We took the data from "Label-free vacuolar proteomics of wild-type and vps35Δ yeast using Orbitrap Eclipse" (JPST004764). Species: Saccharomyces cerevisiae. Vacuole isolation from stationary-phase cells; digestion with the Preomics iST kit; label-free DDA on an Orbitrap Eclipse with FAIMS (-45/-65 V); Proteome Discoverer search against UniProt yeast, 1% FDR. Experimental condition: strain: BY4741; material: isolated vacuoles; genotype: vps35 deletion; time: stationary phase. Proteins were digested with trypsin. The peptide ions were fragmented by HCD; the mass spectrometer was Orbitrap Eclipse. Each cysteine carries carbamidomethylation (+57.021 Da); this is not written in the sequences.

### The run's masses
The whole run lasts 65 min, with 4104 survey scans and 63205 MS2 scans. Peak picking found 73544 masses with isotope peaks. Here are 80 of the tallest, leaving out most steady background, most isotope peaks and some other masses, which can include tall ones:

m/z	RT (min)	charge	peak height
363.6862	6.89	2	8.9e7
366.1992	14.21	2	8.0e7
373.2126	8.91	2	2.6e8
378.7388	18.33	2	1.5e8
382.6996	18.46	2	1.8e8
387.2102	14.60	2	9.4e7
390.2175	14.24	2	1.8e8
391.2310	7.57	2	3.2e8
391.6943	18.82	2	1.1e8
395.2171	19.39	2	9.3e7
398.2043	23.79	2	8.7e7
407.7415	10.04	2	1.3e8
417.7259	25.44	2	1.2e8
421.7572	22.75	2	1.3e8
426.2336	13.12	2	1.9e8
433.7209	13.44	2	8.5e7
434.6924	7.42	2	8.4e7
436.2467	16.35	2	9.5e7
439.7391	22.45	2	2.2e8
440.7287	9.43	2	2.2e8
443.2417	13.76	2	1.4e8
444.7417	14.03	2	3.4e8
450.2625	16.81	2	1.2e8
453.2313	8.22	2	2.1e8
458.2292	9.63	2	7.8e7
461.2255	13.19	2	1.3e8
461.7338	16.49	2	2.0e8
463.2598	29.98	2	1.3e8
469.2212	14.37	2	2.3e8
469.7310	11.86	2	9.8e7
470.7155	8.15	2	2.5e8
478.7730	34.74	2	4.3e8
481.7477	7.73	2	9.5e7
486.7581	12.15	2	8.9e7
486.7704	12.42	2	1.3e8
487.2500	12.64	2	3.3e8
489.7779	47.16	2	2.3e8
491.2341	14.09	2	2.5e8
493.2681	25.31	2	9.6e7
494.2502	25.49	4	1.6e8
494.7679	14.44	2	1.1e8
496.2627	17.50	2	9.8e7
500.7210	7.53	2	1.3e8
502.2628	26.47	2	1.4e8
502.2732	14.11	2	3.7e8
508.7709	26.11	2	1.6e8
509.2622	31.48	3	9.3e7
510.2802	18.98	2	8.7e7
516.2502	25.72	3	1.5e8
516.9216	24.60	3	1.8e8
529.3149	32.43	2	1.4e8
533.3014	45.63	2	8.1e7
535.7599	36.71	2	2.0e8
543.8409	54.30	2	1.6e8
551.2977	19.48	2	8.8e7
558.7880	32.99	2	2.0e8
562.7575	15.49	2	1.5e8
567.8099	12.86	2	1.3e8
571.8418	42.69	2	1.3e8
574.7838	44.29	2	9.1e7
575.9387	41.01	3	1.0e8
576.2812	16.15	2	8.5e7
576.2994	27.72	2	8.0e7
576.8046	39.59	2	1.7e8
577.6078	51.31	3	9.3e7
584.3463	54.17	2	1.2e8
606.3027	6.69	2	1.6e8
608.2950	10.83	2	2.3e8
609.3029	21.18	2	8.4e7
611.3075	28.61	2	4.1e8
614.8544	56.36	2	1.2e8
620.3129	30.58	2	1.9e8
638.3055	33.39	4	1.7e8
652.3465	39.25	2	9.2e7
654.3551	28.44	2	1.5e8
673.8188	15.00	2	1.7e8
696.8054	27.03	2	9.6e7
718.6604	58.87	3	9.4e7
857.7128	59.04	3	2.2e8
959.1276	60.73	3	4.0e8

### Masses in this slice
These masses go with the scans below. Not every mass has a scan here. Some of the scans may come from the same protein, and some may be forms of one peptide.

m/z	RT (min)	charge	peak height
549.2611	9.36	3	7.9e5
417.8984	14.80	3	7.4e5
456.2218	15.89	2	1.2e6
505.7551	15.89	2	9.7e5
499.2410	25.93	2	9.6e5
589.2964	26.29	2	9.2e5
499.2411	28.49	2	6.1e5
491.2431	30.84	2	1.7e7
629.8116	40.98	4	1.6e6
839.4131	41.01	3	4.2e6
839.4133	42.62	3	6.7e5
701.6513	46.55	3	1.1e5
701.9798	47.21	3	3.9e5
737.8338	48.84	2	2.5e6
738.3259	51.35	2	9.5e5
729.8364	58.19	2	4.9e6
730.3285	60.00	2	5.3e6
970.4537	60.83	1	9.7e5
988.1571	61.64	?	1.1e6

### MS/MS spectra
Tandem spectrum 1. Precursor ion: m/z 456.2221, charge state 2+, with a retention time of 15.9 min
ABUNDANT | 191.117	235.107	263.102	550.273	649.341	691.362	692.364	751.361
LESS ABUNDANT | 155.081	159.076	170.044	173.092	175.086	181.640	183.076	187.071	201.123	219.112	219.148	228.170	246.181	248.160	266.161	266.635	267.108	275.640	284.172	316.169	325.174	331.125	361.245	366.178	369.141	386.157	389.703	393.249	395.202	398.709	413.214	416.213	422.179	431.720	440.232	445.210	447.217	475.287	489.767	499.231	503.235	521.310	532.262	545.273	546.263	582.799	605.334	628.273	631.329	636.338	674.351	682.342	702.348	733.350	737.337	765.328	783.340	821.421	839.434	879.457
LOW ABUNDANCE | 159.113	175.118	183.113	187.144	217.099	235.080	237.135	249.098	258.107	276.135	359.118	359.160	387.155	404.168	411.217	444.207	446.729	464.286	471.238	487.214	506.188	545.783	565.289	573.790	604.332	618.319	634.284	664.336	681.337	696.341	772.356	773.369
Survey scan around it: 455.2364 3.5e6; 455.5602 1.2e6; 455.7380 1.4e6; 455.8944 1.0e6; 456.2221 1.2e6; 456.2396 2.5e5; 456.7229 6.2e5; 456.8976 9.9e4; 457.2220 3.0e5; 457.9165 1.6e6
Annotation:
| m/z | ion |
|---|---|
| 284.172 | y2 +HK |
| 413.214 | y3 +E |
| 550.273 | y4 +H |
| 275.640 | y4^2 |
| 649.341 | y5 +V |
| 325.174 | y5^2 |
| 398.709 | y6^2 +F |
| 263.102 | b2 +DF |
| 499.231 | b4 +VH |
| 628.273 | b5 +E |
| 765.328 | b6 +H |
| 266.161 | y2-H2O |
| 395.202 | y3-H2O |
| 532.262 | y4-H2O |
| 266.635 | y4-H2O^2 |
| 631.329 | y5-H2O |
| 316.169 | y5-H2O^2 |
| 389.703 | y6-H2O^2 |
| 235.107 | a2 |
| 471.238 | a4 |
| 737.337 | a6 |
| 447.217 | parent-H2O^2 |
| 366.178 | internal-VHE |
| 386.157 | internal-HEH-H2O |
| 404.168 | internal-HEH |
| 503.235 | internal-VHEH |
Putative peptide: DFVHEHK
Posterior probability: 99%
Protein: Repressible alkaline phosphatase (PHO8, P11491)

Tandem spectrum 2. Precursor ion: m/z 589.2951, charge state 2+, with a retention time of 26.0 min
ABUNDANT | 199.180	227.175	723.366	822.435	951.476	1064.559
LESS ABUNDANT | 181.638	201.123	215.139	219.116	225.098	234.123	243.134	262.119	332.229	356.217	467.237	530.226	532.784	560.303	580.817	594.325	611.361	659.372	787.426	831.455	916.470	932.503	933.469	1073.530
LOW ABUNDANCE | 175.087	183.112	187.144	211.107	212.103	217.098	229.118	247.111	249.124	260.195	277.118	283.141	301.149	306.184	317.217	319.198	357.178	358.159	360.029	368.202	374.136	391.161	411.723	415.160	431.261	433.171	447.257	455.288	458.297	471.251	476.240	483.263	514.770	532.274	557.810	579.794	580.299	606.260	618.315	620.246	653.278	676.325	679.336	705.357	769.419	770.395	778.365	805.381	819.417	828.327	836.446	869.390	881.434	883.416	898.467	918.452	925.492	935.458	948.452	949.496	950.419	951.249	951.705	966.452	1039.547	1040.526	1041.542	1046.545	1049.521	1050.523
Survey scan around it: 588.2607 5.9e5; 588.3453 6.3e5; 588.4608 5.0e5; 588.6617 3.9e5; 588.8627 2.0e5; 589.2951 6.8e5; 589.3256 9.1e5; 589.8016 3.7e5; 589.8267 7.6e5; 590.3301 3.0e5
Annotation:
| m/z | ion |
|---|---|
| 317.217 | y3 +AVK |
| 431.261 | y4 +N |
| 560.303 | y5 +E |
| 659.372 | y6 +V |
| 787.426 | y7 +Q |
| 916.470 | y8 +E |
| 532.274 | y9^2 +F |
| 262.119 | b2 +NF |
| 391.161 | b3 +E |
| 769.419 | y7-H2O |
| 770.395 | y7-NH3 |
| 898.467 | y8-H2O |
| 374.136 | b3-NH3 |
| 234.123 | a2 |
Putative peptide: NFEQVENAVK
Posterior probability: 90%
Protein: Peroxisomal 2,4-dienoyl-CoA reductase SPS19 [(3E)-enoyl-CoA-producing] (SPS19, P32573)

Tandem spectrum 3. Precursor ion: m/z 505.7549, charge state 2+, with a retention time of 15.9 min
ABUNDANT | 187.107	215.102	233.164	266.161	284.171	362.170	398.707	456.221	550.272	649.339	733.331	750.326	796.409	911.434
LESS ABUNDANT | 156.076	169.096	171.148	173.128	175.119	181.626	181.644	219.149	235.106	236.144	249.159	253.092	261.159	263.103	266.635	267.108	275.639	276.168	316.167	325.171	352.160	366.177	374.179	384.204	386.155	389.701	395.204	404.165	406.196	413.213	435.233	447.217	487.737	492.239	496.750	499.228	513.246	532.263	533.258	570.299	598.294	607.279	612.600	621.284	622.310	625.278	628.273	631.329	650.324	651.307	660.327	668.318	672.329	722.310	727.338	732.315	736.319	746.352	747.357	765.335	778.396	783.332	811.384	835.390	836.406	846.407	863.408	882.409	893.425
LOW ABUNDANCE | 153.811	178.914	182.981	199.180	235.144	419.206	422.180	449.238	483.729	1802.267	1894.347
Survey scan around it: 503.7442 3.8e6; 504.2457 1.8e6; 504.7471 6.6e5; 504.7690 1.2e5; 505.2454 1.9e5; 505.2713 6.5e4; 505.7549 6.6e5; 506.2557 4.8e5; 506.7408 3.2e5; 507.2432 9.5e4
Against scan 1, the neutral mass is about 99.07 Da heavier. The two peak together, so the shorter may have broken off the longer in the ion source. The peaks in common include that scan's y2, y3, y4, y4^2, y5, y5^2 and y6^2. Shifted by that mass: that scan's b2 to 362.170 (b3 here), b4 to 598.294 (b5 here), b5 to 727.338 (b6 here).
Annotation:
| m/z | ion |
|---|---|
| 284.171 | y2 +HK |
| 413.213 | y3 +E |
| 550.272 | y4 +H |
| 275.639 | y4^2 |
| 649.339 | y5 +V |
| 325.171 | y5^2 |
| 796.409 | y6 +F |
| 398.707 | y6^2 |
| 911.434 | y7 +D |
| 456.221 | y7^2 |
| 215.102 | b2 +VD |
| 362.170 | b3 +F |
| 598.294 | b5 +VH |
| 727.338 | b6 +E |
| 266.161 | y2-H2O |
| 395.204 | y3-H2O |
| 532.263 | y4-H2O |
| 266.635 | y4-H2O^2 |
| 631.329 | y5-H2O |
| 316.167 | y5-H2O^2 |
| 778.396 | y6-H2O |
| 389.701 | y6-H2O^2 |
| 893.425 | y7-H2O |
| 447.217 | y7-H2O^2 |
| 187.107 | a2 |
| 570.299 | a5 |
| 496.750 | parent-H2O^2 |
| 235.106 | internal-DF-CO |
| 263.103 | internal-DF |
| 267.108 | internal-HE |
| 366.177 | internal-VHE |
| 384.204 | internal-FVH |
| 386.155 | internal-HEH-H2O |
| 404.165 | internal-HEH |
| 499.228 | internal-DFVH |
| 513.246 | internal-FVHE |
Putative peptide: VDFVHEHK
Posterior probability: 99%
Protein: Repressible alkaline phosphatase (PHO8, P11491)

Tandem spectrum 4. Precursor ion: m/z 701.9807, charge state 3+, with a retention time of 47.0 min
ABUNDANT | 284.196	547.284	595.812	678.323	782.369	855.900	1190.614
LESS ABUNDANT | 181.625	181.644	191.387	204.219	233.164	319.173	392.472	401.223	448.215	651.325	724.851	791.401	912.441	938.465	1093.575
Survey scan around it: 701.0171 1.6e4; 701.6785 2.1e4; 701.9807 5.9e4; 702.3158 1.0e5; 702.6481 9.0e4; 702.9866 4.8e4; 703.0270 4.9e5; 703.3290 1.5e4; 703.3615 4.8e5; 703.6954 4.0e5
Annotation:
| m/z | ion |
|---|---|
| 319.173 | y3 +GSR |
| 448.215 | y4 +E |
| 547.284 | y5 +V |
| 678.323 | y6 +M |
| 791.401 | y7 +L |
| 938.465 | y8 +F |
Putative peptide: ASNEDKDSN(deam)GFFLMVEGSR
Posterior probability: 75%
Other possibilities: ASN(deam)EDKDSNGFFLMVEGSR - 15%
Protein: Repressible alkaline phosphatase (PHO8, P11491)

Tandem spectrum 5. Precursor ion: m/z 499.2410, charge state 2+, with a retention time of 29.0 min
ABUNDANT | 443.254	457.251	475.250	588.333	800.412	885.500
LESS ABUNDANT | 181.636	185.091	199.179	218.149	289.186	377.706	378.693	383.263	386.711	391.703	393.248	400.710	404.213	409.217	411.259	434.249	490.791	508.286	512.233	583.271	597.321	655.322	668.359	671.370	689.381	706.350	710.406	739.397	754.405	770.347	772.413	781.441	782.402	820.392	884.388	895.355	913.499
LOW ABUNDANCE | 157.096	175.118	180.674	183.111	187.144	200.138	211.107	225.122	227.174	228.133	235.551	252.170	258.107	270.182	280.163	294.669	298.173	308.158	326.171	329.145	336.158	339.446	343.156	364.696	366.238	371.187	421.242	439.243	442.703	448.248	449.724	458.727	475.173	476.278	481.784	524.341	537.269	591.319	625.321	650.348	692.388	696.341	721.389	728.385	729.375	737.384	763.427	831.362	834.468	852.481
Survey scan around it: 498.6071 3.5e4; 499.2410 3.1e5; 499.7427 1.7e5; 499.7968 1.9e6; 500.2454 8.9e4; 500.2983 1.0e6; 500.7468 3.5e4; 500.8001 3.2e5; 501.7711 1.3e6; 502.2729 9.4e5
Annotation:
| m/z | ion |
|---|---|
| 175.118 | y1 +R |
| 409.217 | y3 +SF |
| 508.286 | y4 +V |
| 655.322 | y5 +M(ox) |
| 770.347 | y6 +D |
| 884.388 | y7 +N |
| 442.703 | y7^2 |
| 228.133 | b2 +LN |
| 343.156 | b3 +D |
| 591.319 | y5-CH4SO |
| 706.350 | y6-CH4SO |
| 820.392 | y7-CH4SO |
| 211.107 | b2-NH3 |
| 200.138 | a2 |
Putative peptide: LNDM(ox)VSFR
Posterior probability: 90%
Protein: Repressible alkaline phosphatase (PHO8, P11491)

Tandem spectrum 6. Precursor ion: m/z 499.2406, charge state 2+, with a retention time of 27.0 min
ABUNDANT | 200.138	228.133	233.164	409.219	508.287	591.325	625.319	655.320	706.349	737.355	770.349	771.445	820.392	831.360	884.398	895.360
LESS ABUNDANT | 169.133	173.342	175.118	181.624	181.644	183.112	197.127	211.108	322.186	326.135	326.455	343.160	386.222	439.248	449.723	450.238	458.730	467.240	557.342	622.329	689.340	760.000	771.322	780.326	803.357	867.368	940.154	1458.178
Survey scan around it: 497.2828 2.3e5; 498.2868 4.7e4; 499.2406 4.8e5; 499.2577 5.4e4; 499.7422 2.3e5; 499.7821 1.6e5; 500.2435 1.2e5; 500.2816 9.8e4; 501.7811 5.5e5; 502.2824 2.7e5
The same precursor as scan 5, but 2 min earlier. Shared peaks include scan 5's b2, b3, y1, y3, y4, y5, y6 and y7.
Annotation:
| m/z | ion |
|---|---|
| 175.118 | y1 +R |
| 322.186 | y2 +F |
| 409.219 | y3 +S |
| 508.287 | y4 +V |
| 655.320 | y5 +M(ox) |
| 770.349 | y6 +D |
| 884.398 | y7 +N |
| 228.133 | b2 +LN |
| 343.160 | b3 +D |
| 591.325 | y5-CH4SO |
| 706.349 | y6-CH4SO |
| 820.392 | y7-CH4SO |
| 867.368 | y7-NH3 |
| 211.108 | b2-NH3 |
| 326.135 | b3-NH3 |
| 200.138 | a2 |
| 467.240 | parent-CH4SO^2 |
Putative peptide: LNDM(ox)VSFR
Posterior probability: 99%
Protein: Repressible alkaline phosphatase (PHO8, P11491)

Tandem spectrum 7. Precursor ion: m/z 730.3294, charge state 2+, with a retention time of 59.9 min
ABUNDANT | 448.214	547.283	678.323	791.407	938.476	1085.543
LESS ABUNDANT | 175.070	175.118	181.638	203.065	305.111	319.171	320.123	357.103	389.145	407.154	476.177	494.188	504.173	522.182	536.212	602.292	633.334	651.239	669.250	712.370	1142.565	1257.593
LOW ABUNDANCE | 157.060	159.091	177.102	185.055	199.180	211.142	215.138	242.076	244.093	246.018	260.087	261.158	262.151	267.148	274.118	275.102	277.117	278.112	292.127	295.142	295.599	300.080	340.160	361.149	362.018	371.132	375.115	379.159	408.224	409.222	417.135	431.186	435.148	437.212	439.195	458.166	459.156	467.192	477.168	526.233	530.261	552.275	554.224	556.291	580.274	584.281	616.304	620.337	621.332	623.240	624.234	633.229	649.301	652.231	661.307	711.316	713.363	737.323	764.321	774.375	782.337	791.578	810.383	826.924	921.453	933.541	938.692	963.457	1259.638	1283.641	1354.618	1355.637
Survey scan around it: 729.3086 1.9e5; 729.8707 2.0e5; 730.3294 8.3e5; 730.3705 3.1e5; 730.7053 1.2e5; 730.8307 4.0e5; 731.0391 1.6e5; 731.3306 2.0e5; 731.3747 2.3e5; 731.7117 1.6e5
Annotation:
| m/z | ion |
|---|---|
| 175.118 | y1 +R |
| 262.151 | y2 +S |
| 319.171 | y3 +G |
| 448.214 | y4 +E |
| 547.283 | y5 +V |
| 678.323 | y6 +M |
| 791.407 | y7 +L |
| 938.476 | y8 +F |
| 1085.543 | y9 +F |
| 1142.565 | y10 +G |
| 1257.593 | y11 +N(deam) |
| 203.065 | b2 +DS |
| 375.115 | b4 +N(deam)G |
| 522.182 | b5 +F |
| 669.250 | b6 +F |
| 782.337 | b7 +L |
| 431.186 | y4-NH3 |
| 530.261 | y5-NH3 |
| 774.375 | y7-NH3 |
| 921.453 | y8-NH3 |
| 185.055 | b2-H2O |
| 300.080 | b3-H2O |
| 357.103 | b4-H2O |
| 504.173 | b5-H2O |
| 651.239 | b6-H2O |
| 764.321 | b7-H2O |
| 175.070 | a2 |
| 494.188 | a5 |
| 242.076 | internal-SN(deam)G-H2O |
| 260.087 | internal-SN(deam)G |
| 261.158 | internal-FL |
| 267.148 | internal-FF-CO |
| 295.142 | internal-FF |
| 320.123 | internal-N(deam)GF |
| 407.154 | internal-SN(deam)GF |
| 408.224 | internal-FFL |
| 467.192 | internal-N(deam)GFF |
Putative peptide: DSN(deam)GFFLMVEGSR
Posterior probability: 99%
Protein: Repressible alkaline phosphatase (PHO8, P11491)

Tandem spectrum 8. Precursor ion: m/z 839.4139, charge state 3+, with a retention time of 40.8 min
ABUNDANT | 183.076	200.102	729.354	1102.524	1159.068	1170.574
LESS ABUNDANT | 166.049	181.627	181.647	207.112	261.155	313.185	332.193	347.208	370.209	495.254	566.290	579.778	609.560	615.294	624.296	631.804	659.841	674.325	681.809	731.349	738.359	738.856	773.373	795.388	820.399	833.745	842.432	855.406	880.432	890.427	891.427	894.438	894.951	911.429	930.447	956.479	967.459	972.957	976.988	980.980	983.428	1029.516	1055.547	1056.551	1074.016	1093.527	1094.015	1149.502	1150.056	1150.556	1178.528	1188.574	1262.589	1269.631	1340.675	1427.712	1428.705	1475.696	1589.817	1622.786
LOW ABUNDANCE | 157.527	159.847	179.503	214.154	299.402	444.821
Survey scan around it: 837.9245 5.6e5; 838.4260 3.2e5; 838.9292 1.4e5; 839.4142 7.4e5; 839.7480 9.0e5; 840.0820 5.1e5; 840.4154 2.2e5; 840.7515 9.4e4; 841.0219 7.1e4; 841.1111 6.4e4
Annotation:
| m/z | ion |
|---|---|
| 261.155 | y2 +NK |
| 332.193 | y3 +A |
| 495.254 | y4 +Y |
| 566.290 | y5 +A |
| 729.354 | y6 +Y |
| 842.432 | y7 +I |
| 956.479 | y8 +N |
| 1055.547 | y9 +V |
| 1170.574 | y10 +D |
| 1269.631 | y11 +V |
| 1340.675 | y12 +A |
| 1427.712 | y13 +S |
| 930.447 | y17^2 |
| 980.980 | y18^2 +T |
| 1074.016 | y19^2 +W |
| 1102.524 | y20^2 +G |
| 1159.068 | y21^2 +I |
| 200.102 | b2 +AQ |
| 313.185 | b3 +I |
| 370.209 | b4 +G |
| 624.296 | b12^2 |
| 731.349 | b14^2 +VD |
| 894.438 | b17^2 +VNI |
| 1093.527 | y20-H2O^2 |
| 1094.015 | y20-NH3^2 |
| 1150.056 | y21-H2O^2 |
| 1150.556 | y21-NH3^2 |
| 183.076 | b2-NH3 |
| 579.778 | b11-H2O^2 |
| 615.294 | b12-H2O^2 |
| 967.459 | b18-NH3^2 |
| 833.745 | parent-NH3^3 |
| 1428.705 | y13+i |
Putative peptide: AQIGWTTHGHSAVDVNIYAYANK
Posterior probability: 99%
Protein: Repressible alkaline phosphatase (PHO8, P11491)

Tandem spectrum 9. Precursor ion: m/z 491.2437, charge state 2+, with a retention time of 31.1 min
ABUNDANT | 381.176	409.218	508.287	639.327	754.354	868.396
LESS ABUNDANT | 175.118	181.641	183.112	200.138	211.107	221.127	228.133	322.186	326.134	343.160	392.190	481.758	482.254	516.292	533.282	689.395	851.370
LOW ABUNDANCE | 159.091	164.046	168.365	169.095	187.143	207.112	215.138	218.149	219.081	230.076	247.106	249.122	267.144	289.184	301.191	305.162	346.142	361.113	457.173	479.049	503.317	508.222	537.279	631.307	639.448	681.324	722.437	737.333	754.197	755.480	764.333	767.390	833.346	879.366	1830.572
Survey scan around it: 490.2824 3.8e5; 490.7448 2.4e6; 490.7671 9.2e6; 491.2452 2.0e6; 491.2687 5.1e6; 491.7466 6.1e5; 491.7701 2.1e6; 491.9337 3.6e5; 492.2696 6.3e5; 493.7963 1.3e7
Relative to scan 6, this peptide measures about 15.99 Da lighter. Recurring here: that scan's b2, b3, y1, y2, y3 and y4. Moved by the same mass: scan 6's y5 to 639.327, y6 to 754.354, y7 to 868.396.
Annotation:
| m/z | ion |
|---|---|
| 175.118 | y1 +R |
| 322.186 | y2 +F |
| 409.218 | y3 +S |
| 508.287 | y4 +V |
| 639.327 | y5 +M |
| 754.354 | y6 +D |
| 868.396 | y7 +N |
| 228.133 | b2 +LN |
| 343.160 | b3 +D |
| 305.162 | y2-NH3 |
| 392.190 | y3-NH3 |
| 737.333 | y6-NH3 |
| 851.370 | y7-NH3 |
| 211.107 | b2-NH3 |
| 326.134 | b3-NH3 |
| 457.173 | b4-NH3 |
| 200.138 | a2 |
| 230.076 | internal-ND |
| 346.142 | internal-DMV |
Putative peptide: LNDMVSFR
Posterior probability: 99%
Protein: Repressible alkaline phosphatase (PHO8, P11491)

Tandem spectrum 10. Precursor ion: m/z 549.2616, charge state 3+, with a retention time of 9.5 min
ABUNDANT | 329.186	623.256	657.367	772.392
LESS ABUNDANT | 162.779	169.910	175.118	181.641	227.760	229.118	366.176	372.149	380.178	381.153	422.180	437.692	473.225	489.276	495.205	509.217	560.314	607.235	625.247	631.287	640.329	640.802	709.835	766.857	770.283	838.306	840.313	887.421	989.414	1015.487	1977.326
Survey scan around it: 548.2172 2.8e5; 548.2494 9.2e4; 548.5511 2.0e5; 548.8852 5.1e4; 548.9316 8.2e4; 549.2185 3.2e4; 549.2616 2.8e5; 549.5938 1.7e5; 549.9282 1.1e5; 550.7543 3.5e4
Annotation:
| m/z | ion |
|---|---|
| 175.118 | y1 +R |
| 489.276 | y4 +SQV |
| 560.314 | y5 +A |
| 657.367 | y6 +P |
| 329.186 | y6^2 |
| 772.392 | y7 +D |
| 887.421 | y8 +N(deam) |
| 1015.487 | y9 +Q |
| 640.802 | y12^2 +AGH |
| 473.225 | y13^3 +H |
| 229.118 | b2 +ID |
| 366.176 | b3 +H |
| 631.287 | b6 +AGH |
| 380.178 | b7^2 +Q |
| 437.692 | b8^2 +N(deam) |
| 989.414 | b9 +D |
| 495.205 | b9^2 |
| 381.153 | internal-HQN(deam) |
Putative peptide: IDHAGHQN(deam)DPASQVR
Posterior probability: 99%
Protein: Repressible alkaline phosphatase (PHO8, P11491)

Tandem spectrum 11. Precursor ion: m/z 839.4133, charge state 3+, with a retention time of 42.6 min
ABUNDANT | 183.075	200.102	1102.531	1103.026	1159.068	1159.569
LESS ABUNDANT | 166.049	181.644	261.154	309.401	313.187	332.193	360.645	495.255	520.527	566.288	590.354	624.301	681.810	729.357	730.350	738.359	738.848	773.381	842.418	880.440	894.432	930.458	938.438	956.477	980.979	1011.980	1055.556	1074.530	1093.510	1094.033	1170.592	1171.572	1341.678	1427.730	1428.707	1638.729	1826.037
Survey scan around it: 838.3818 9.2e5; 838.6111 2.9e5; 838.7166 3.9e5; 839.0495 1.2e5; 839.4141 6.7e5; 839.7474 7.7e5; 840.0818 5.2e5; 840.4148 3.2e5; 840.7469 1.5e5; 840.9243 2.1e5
Same precursor as scan 8, but 2 min later. The peaks in common include that scan's y8, y9, y10, y13, y17^2, y18^2, y20^2 and y21^2.
Annotation:
| m/z | ion |
|---|---|
| 261.154 | y2 +NK |
| 332.193 | y3 +A |
| 495.255 | y4 +Y |
| 566.288 | y5 +A |
| 729.357 | y6 +Y |
| 956.477 | y8 +NI |
| 1055.556 | y9 +V |
| 1170.592 | y10 +D |
| 1427.730 | y13 +SAV |
| 930.458 | y17^2 |
| 980.979 | y18^2 +T |
| 1102.531 | y20^2 +GW |
| 1159.068 | y21^2 +I |
| 200.102 | b2 +AQ |
| 313.187 | b3 +I |
| 624.301 | b12^2 |
| 894.432 | b17^2 |
| 1093.510 | y20-H2O^2 |
| 1094.033 | y20-NH3^2 |
| 183.075 | b2-NH3 |
| 1103.026 | y20^2+i |
| 1159.569 | y21^2+i |
Putative peptide: AQIGWTTHGHSAVDVNIYAYANK
Posterior probability: 99%
Protein: Repressible alkaline phosphatase (PHO8, P11491)

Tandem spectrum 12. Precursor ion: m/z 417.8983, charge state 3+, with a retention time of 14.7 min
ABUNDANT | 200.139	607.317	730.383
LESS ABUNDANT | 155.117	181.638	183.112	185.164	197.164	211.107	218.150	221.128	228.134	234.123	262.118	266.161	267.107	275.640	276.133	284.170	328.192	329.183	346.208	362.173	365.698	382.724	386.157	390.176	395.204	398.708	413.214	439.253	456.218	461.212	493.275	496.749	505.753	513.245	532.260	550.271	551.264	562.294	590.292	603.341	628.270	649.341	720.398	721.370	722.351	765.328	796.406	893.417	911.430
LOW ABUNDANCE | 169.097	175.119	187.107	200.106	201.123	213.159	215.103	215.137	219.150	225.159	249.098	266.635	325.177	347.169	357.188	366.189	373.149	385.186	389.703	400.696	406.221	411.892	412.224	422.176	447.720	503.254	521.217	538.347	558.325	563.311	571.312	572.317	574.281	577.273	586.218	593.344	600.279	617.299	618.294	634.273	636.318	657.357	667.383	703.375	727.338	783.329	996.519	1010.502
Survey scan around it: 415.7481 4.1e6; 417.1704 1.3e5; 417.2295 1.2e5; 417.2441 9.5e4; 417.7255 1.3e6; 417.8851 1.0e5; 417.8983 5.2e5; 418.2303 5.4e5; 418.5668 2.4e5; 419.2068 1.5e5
Compared with scan 3, this peptide measures about 241.18 Da heavier. Recurring here: scan 3's y4, y4^2, y5, y5^2, y6, y6^2, y7 and y7^2. Moved by the same mass: scan 3's b3 to 603.341 (b5 here).
Annotation:
| m/z | ion |
|---|---|
| 284.170 | y2 +HK |
| 413.214 | y3 +E |
| 550.271 | y4 +H |
| 275.640 | y4^2 |
| 649.341 | y5 +V |
| 325.177 | y5^2 |
| 796.406 | y6 +F |
| 398.708 | y6^2 |
| 911.430 | y7 +D |
| 456.218 | y7^2 |
| 1010.502 | y8 +V |
| 505.753 | y8^2 |
| 562.294 | y9^2 +L |
| 603.341 | b5 |
| 266.161 | y2-H2O |
| 395.204 | y3-H2O |
| 532.260 | y4-H2O |
| 266.635 | y4-H2O^2 |
| 389.703 | y6-H2O^2 |
| 893.417 | y7-H2O |
| 496.749 | y8-H2O^2 |
| 225.159 | b2-NH3 |
| 439.253 | b4-NH3 |
| 411.892 | parent-H2O^3 |
| 412.224 | parent-NH3^3 |
Putative peptide: KLVDFVHEHK
Posterior probability: 99%
Protein: Repressible alkaline phosphatase (PHO8, P11491)

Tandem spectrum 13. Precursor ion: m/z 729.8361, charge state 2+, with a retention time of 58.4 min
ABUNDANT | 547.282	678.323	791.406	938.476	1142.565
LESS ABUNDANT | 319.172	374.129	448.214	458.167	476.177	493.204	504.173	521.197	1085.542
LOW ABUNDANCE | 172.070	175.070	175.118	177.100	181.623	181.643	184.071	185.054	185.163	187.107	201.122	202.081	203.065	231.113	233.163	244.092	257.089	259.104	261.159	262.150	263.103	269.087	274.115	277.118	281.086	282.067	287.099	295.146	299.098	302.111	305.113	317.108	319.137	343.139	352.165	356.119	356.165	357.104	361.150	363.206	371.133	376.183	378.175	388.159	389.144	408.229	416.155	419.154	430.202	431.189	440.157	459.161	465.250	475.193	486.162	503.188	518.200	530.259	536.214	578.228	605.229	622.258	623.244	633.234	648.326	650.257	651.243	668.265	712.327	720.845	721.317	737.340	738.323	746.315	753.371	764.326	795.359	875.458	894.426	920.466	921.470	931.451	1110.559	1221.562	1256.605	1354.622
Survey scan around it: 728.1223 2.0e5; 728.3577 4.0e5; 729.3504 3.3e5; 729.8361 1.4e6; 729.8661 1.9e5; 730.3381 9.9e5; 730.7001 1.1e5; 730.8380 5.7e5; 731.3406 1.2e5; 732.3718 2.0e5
Against scan 7, this peptide measures about 0.99 Da lighter. Shared peaks include scan 7's y3, y4, y5, y6, y7, y8, y9 and y10. Moved by the same mass: scan 7's b4 to 374.129, b5 to 521.197, b6 to 668.265, y11 to 1256.605.
Annotation:
| m/z | ion |
|---|---|
| 175.118 | y1 +R |
| 262.150 | y2 +S |
| 319.172 | y3 +G |
| 448.214 | y4 +E |
| 547.282 | y5 +V |
| 678.323 | y6 +M |
| 791.406 | y7 +L |
| 938.476 | y8 +F |
| 1085.542 | y9 +F |
| 1142.565 | y10 +G |
| 1256.605 | y11 +N |
| 203.065 | b2 +DS |
| 317.108 | b3 +N |
| 374.129 | b4 +G |
| 521.197 | b5 +F |
| 668.265 | b6 +F |
| 430.202 | y4-H2O |
| 431.189 | y4-NH3 |
| 530.259 | y5-NH3 |
| 920.466 | y8-H2O |
| 185.054 | b2-H2O |
| 299.098 | b3-H2O |
| 356.119 | b4-H2O |
| 357.104 | b4-NH3 |
| 503.188 | b5-H2O |
| 504.173 | b5-NH3 |
| 650.257 | b6-H2O |
| 651.243 | b6-NH3 |
| 764.326 | b7-NH3 |
| 175.070 | a2 |
| 493.204 | a5 |
| 721.317 | parent-NH3^2 |
| 172.070 | internal-NG |
| 184.071 | internal-SN-H2O |
| 202.081 | internal-SN |
| 233.163 | internal-FL-CO |
| 259.104 | internal-SNG |
| 261.159 | internal-FL |
| 319.137 | internal-NGF |
| 352.165 | internal-GFF |
| 408.229 | internal-FFL |
| 465.250 | internal-GFFL |
| 921.470 | y8-H2O+i |
Putative peptide: DSNGFFLMVEGSR
Posterior probability: 99%
Protein: Repressible alkaline phosphatase (PHO8, P11491)

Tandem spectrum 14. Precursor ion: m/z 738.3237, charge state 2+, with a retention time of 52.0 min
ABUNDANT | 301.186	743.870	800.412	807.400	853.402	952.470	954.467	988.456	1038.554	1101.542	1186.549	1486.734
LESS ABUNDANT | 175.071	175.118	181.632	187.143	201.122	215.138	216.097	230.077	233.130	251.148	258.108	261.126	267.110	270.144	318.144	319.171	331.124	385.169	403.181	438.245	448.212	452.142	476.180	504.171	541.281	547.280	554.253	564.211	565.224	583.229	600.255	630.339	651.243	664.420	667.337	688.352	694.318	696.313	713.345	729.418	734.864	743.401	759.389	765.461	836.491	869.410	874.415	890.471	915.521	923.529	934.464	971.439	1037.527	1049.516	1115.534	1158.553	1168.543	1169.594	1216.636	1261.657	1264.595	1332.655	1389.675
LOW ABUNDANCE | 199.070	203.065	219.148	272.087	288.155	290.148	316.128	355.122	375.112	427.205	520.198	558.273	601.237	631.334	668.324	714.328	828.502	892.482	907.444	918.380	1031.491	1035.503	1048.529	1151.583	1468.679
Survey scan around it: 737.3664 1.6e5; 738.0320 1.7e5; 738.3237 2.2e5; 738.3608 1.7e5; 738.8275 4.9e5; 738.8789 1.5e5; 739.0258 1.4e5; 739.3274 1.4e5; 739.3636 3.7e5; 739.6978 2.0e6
Against scan 7, this peptide measures about 15.99 Da heavier. Shared peaks include scan 7's b2, b4, y1, y3, y4 and y5. Moved by the same mass: scan 7's y6 to 694.318, y7 to 807.400, y8 to 954.467, y9 to 1101.542, y10 to 1158.553.
Annotation:
| m/z | ion |
|---|---|
| 175.118 | y1 +R |
| 319.171 | y3 +GS |
| 448.212 | y4 +E |
| 547.280 | y5 +V |
| 694.318 | y6 +M(ox) |
| 807.400 | y7 +L |
| 954.467 | y8 +F |
| 1101.542 | y9 +F |
| 1158.553 | y10 +G |
| 203.065 | b2 +DS |
| 375.112 | b4 +N(deam)G |
| 743.401 | y7-CH4SO |
| 890.471 | y8-CH4SO |
| 504.171 | b5-H2O |
| 651.243 | b6-H2O |
| 175.071 | a2 |
Putative peptide: DSN(deam)GFFLM(ox)VEGSR
Posterior probability: 99%
Protein: Repressible alkaline phosphatase (PHO8, P11491)

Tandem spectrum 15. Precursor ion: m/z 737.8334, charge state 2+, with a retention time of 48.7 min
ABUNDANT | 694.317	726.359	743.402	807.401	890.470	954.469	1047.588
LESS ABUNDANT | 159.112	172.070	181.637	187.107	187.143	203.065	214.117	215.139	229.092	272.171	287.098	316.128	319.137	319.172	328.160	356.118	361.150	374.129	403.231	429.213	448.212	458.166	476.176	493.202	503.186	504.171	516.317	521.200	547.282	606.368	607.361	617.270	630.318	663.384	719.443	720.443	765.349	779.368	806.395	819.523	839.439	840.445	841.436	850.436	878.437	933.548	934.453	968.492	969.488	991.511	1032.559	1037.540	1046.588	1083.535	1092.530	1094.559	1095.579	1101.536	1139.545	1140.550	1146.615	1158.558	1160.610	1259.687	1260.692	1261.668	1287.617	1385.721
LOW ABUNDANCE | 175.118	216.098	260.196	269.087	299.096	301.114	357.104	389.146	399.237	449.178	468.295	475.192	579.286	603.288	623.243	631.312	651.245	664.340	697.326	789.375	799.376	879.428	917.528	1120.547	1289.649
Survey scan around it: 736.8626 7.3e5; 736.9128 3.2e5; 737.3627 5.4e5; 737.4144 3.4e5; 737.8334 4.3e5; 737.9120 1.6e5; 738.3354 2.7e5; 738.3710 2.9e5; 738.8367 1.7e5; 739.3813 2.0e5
Against scan 14, this peptide measures about 0.98 Da lighter. Recurring here: that scan's y3, y4, y5, y6, y7, y8, y9 and y10. Shifted by that mass: scan 14's b4 to 374.129.
Annotation:
| m/z | ion |
|---|---|
| 175.118 | y1 +R |
| 319.172 | y3 +GS |
| 448.212 | y4 +E |
| 547.282 | y5 +V |
| 694.317 | y6 +M(ox) |
| 807.401 | y7 +L |
| 954.469 | y8 +F |
| 1101.536 | y9 +F |
| 1158.558 | y10 +G |
| 203.065 | b2 +DS |
| 374.129 | b4 +NG |
| 521.200 | b5 +F |
| 630.318 | y6-CH4SO |
| 743.402 | y7-CH4SO |
| 890.470 | y8-CH4SO |
| 1037.540 | y9-CH4SO |
| 1083.535 | y9-H2O |
| 1094.559 | y10-CH4SO |
| 1140.550 | y10-H2O |
| 299.096 | b3-H2O |
| 356.118 | b4-H2O |
| 357.104 | b4-NH3 |
| 503.186 | b5-H2O |
| 504.171 | b5-NH3 |
| 651.245 | b6-NH3 |
| 493.202 | a5 |
| 319.137 | internal-NGF |
Putative peptide: DSNGFFLM(ox)VEGSR
Posterior probability: 99%
Protein: Repressible alkaline phosphatase (PHO8, P11491)

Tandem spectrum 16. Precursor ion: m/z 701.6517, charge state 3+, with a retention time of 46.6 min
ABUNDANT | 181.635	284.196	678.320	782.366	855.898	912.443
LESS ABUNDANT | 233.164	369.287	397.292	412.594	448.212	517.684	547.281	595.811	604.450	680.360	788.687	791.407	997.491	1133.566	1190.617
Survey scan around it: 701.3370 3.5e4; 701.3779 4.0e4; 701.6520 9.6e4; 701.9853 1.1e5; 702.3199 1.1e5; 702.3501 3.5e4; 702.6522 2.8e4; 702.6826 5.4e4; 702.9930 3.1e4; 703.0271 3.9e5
Relative to scan 13, the neutral mass is about 644.28 Da heavier. Shared peaks include that scan's y4, y5, y6 and y7.
Annotation:
| m/z | ion |
|---|---|
| 448.212 | y4 |
| 547.281 | y5 +V |
| 678.320 | y6 +M |
| 791.407 | y7 +L |
Putative peptide: ASNEDKDSNGFFLMVEGSR
Posterior probability: 60%
Protein: Repressible alkaline phosphatase (PHO8, P11491), if the peptide is right

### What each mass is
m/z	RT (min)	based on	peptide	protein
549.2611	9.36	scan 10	IDHAGHQN(deam)DPASQVR	PHO8
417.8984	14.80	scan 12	KLVDFVHEHK	PHO8
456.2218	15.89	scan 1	DFVHEHK	PHO8
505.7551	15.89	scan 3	VDFVHEHK	PHO8
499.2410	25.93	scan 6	LNDM(ox)VSFR	PHO8
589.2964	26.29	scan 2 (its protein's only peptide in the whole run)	NFEQVENAVK	SPS19 (rests on one peptide)
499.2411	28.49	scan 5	LNDM(ox)VSFR	PHO8
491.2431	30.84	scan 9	LNDMVSFR	PHO8
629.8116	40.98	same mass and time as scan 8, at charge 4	AQIGWTTHGHSAVDVNIYAYANK	PHO8
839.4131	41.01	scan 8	AQIGWTTHGHSAVDVNIYAYANK	PHO8
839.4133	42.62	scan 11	AQIGWTTHGHSAVDVNIYAYANK	PHO8
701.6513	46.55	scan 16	ASNEDKDSNGFFLMVEGSR (uncertain)	PHO8, if the peptide is right
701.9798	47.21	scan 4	ASNEDKDSN(deam)GFFLMVEGSR (uncertain)	PHO8
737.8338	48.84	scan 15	DSNGFFLM(ox)VEGSR	PHO8
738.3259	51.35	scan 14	DSN(deam)GFFLM(ox)VEGSR	PHO8
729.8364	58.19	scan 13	DSNGFFLMVEGSR	PHO8
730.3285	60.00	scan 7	DSN(deam)GFFLMVEGSR	PHO8
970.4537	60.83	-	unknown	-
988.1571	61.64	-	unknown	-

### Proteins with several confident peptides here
- Scans 1, 3, 4, 5, 6, 7, 8, 9, 10, 11, 12, 13, 14 and 15: 8 peptides of Repressible alkaline phosphatase (PHO8, P11491). These scans cover residues 310-343, 412-421 and 467-497 of its 566 residues. Scan 16 may belong here too.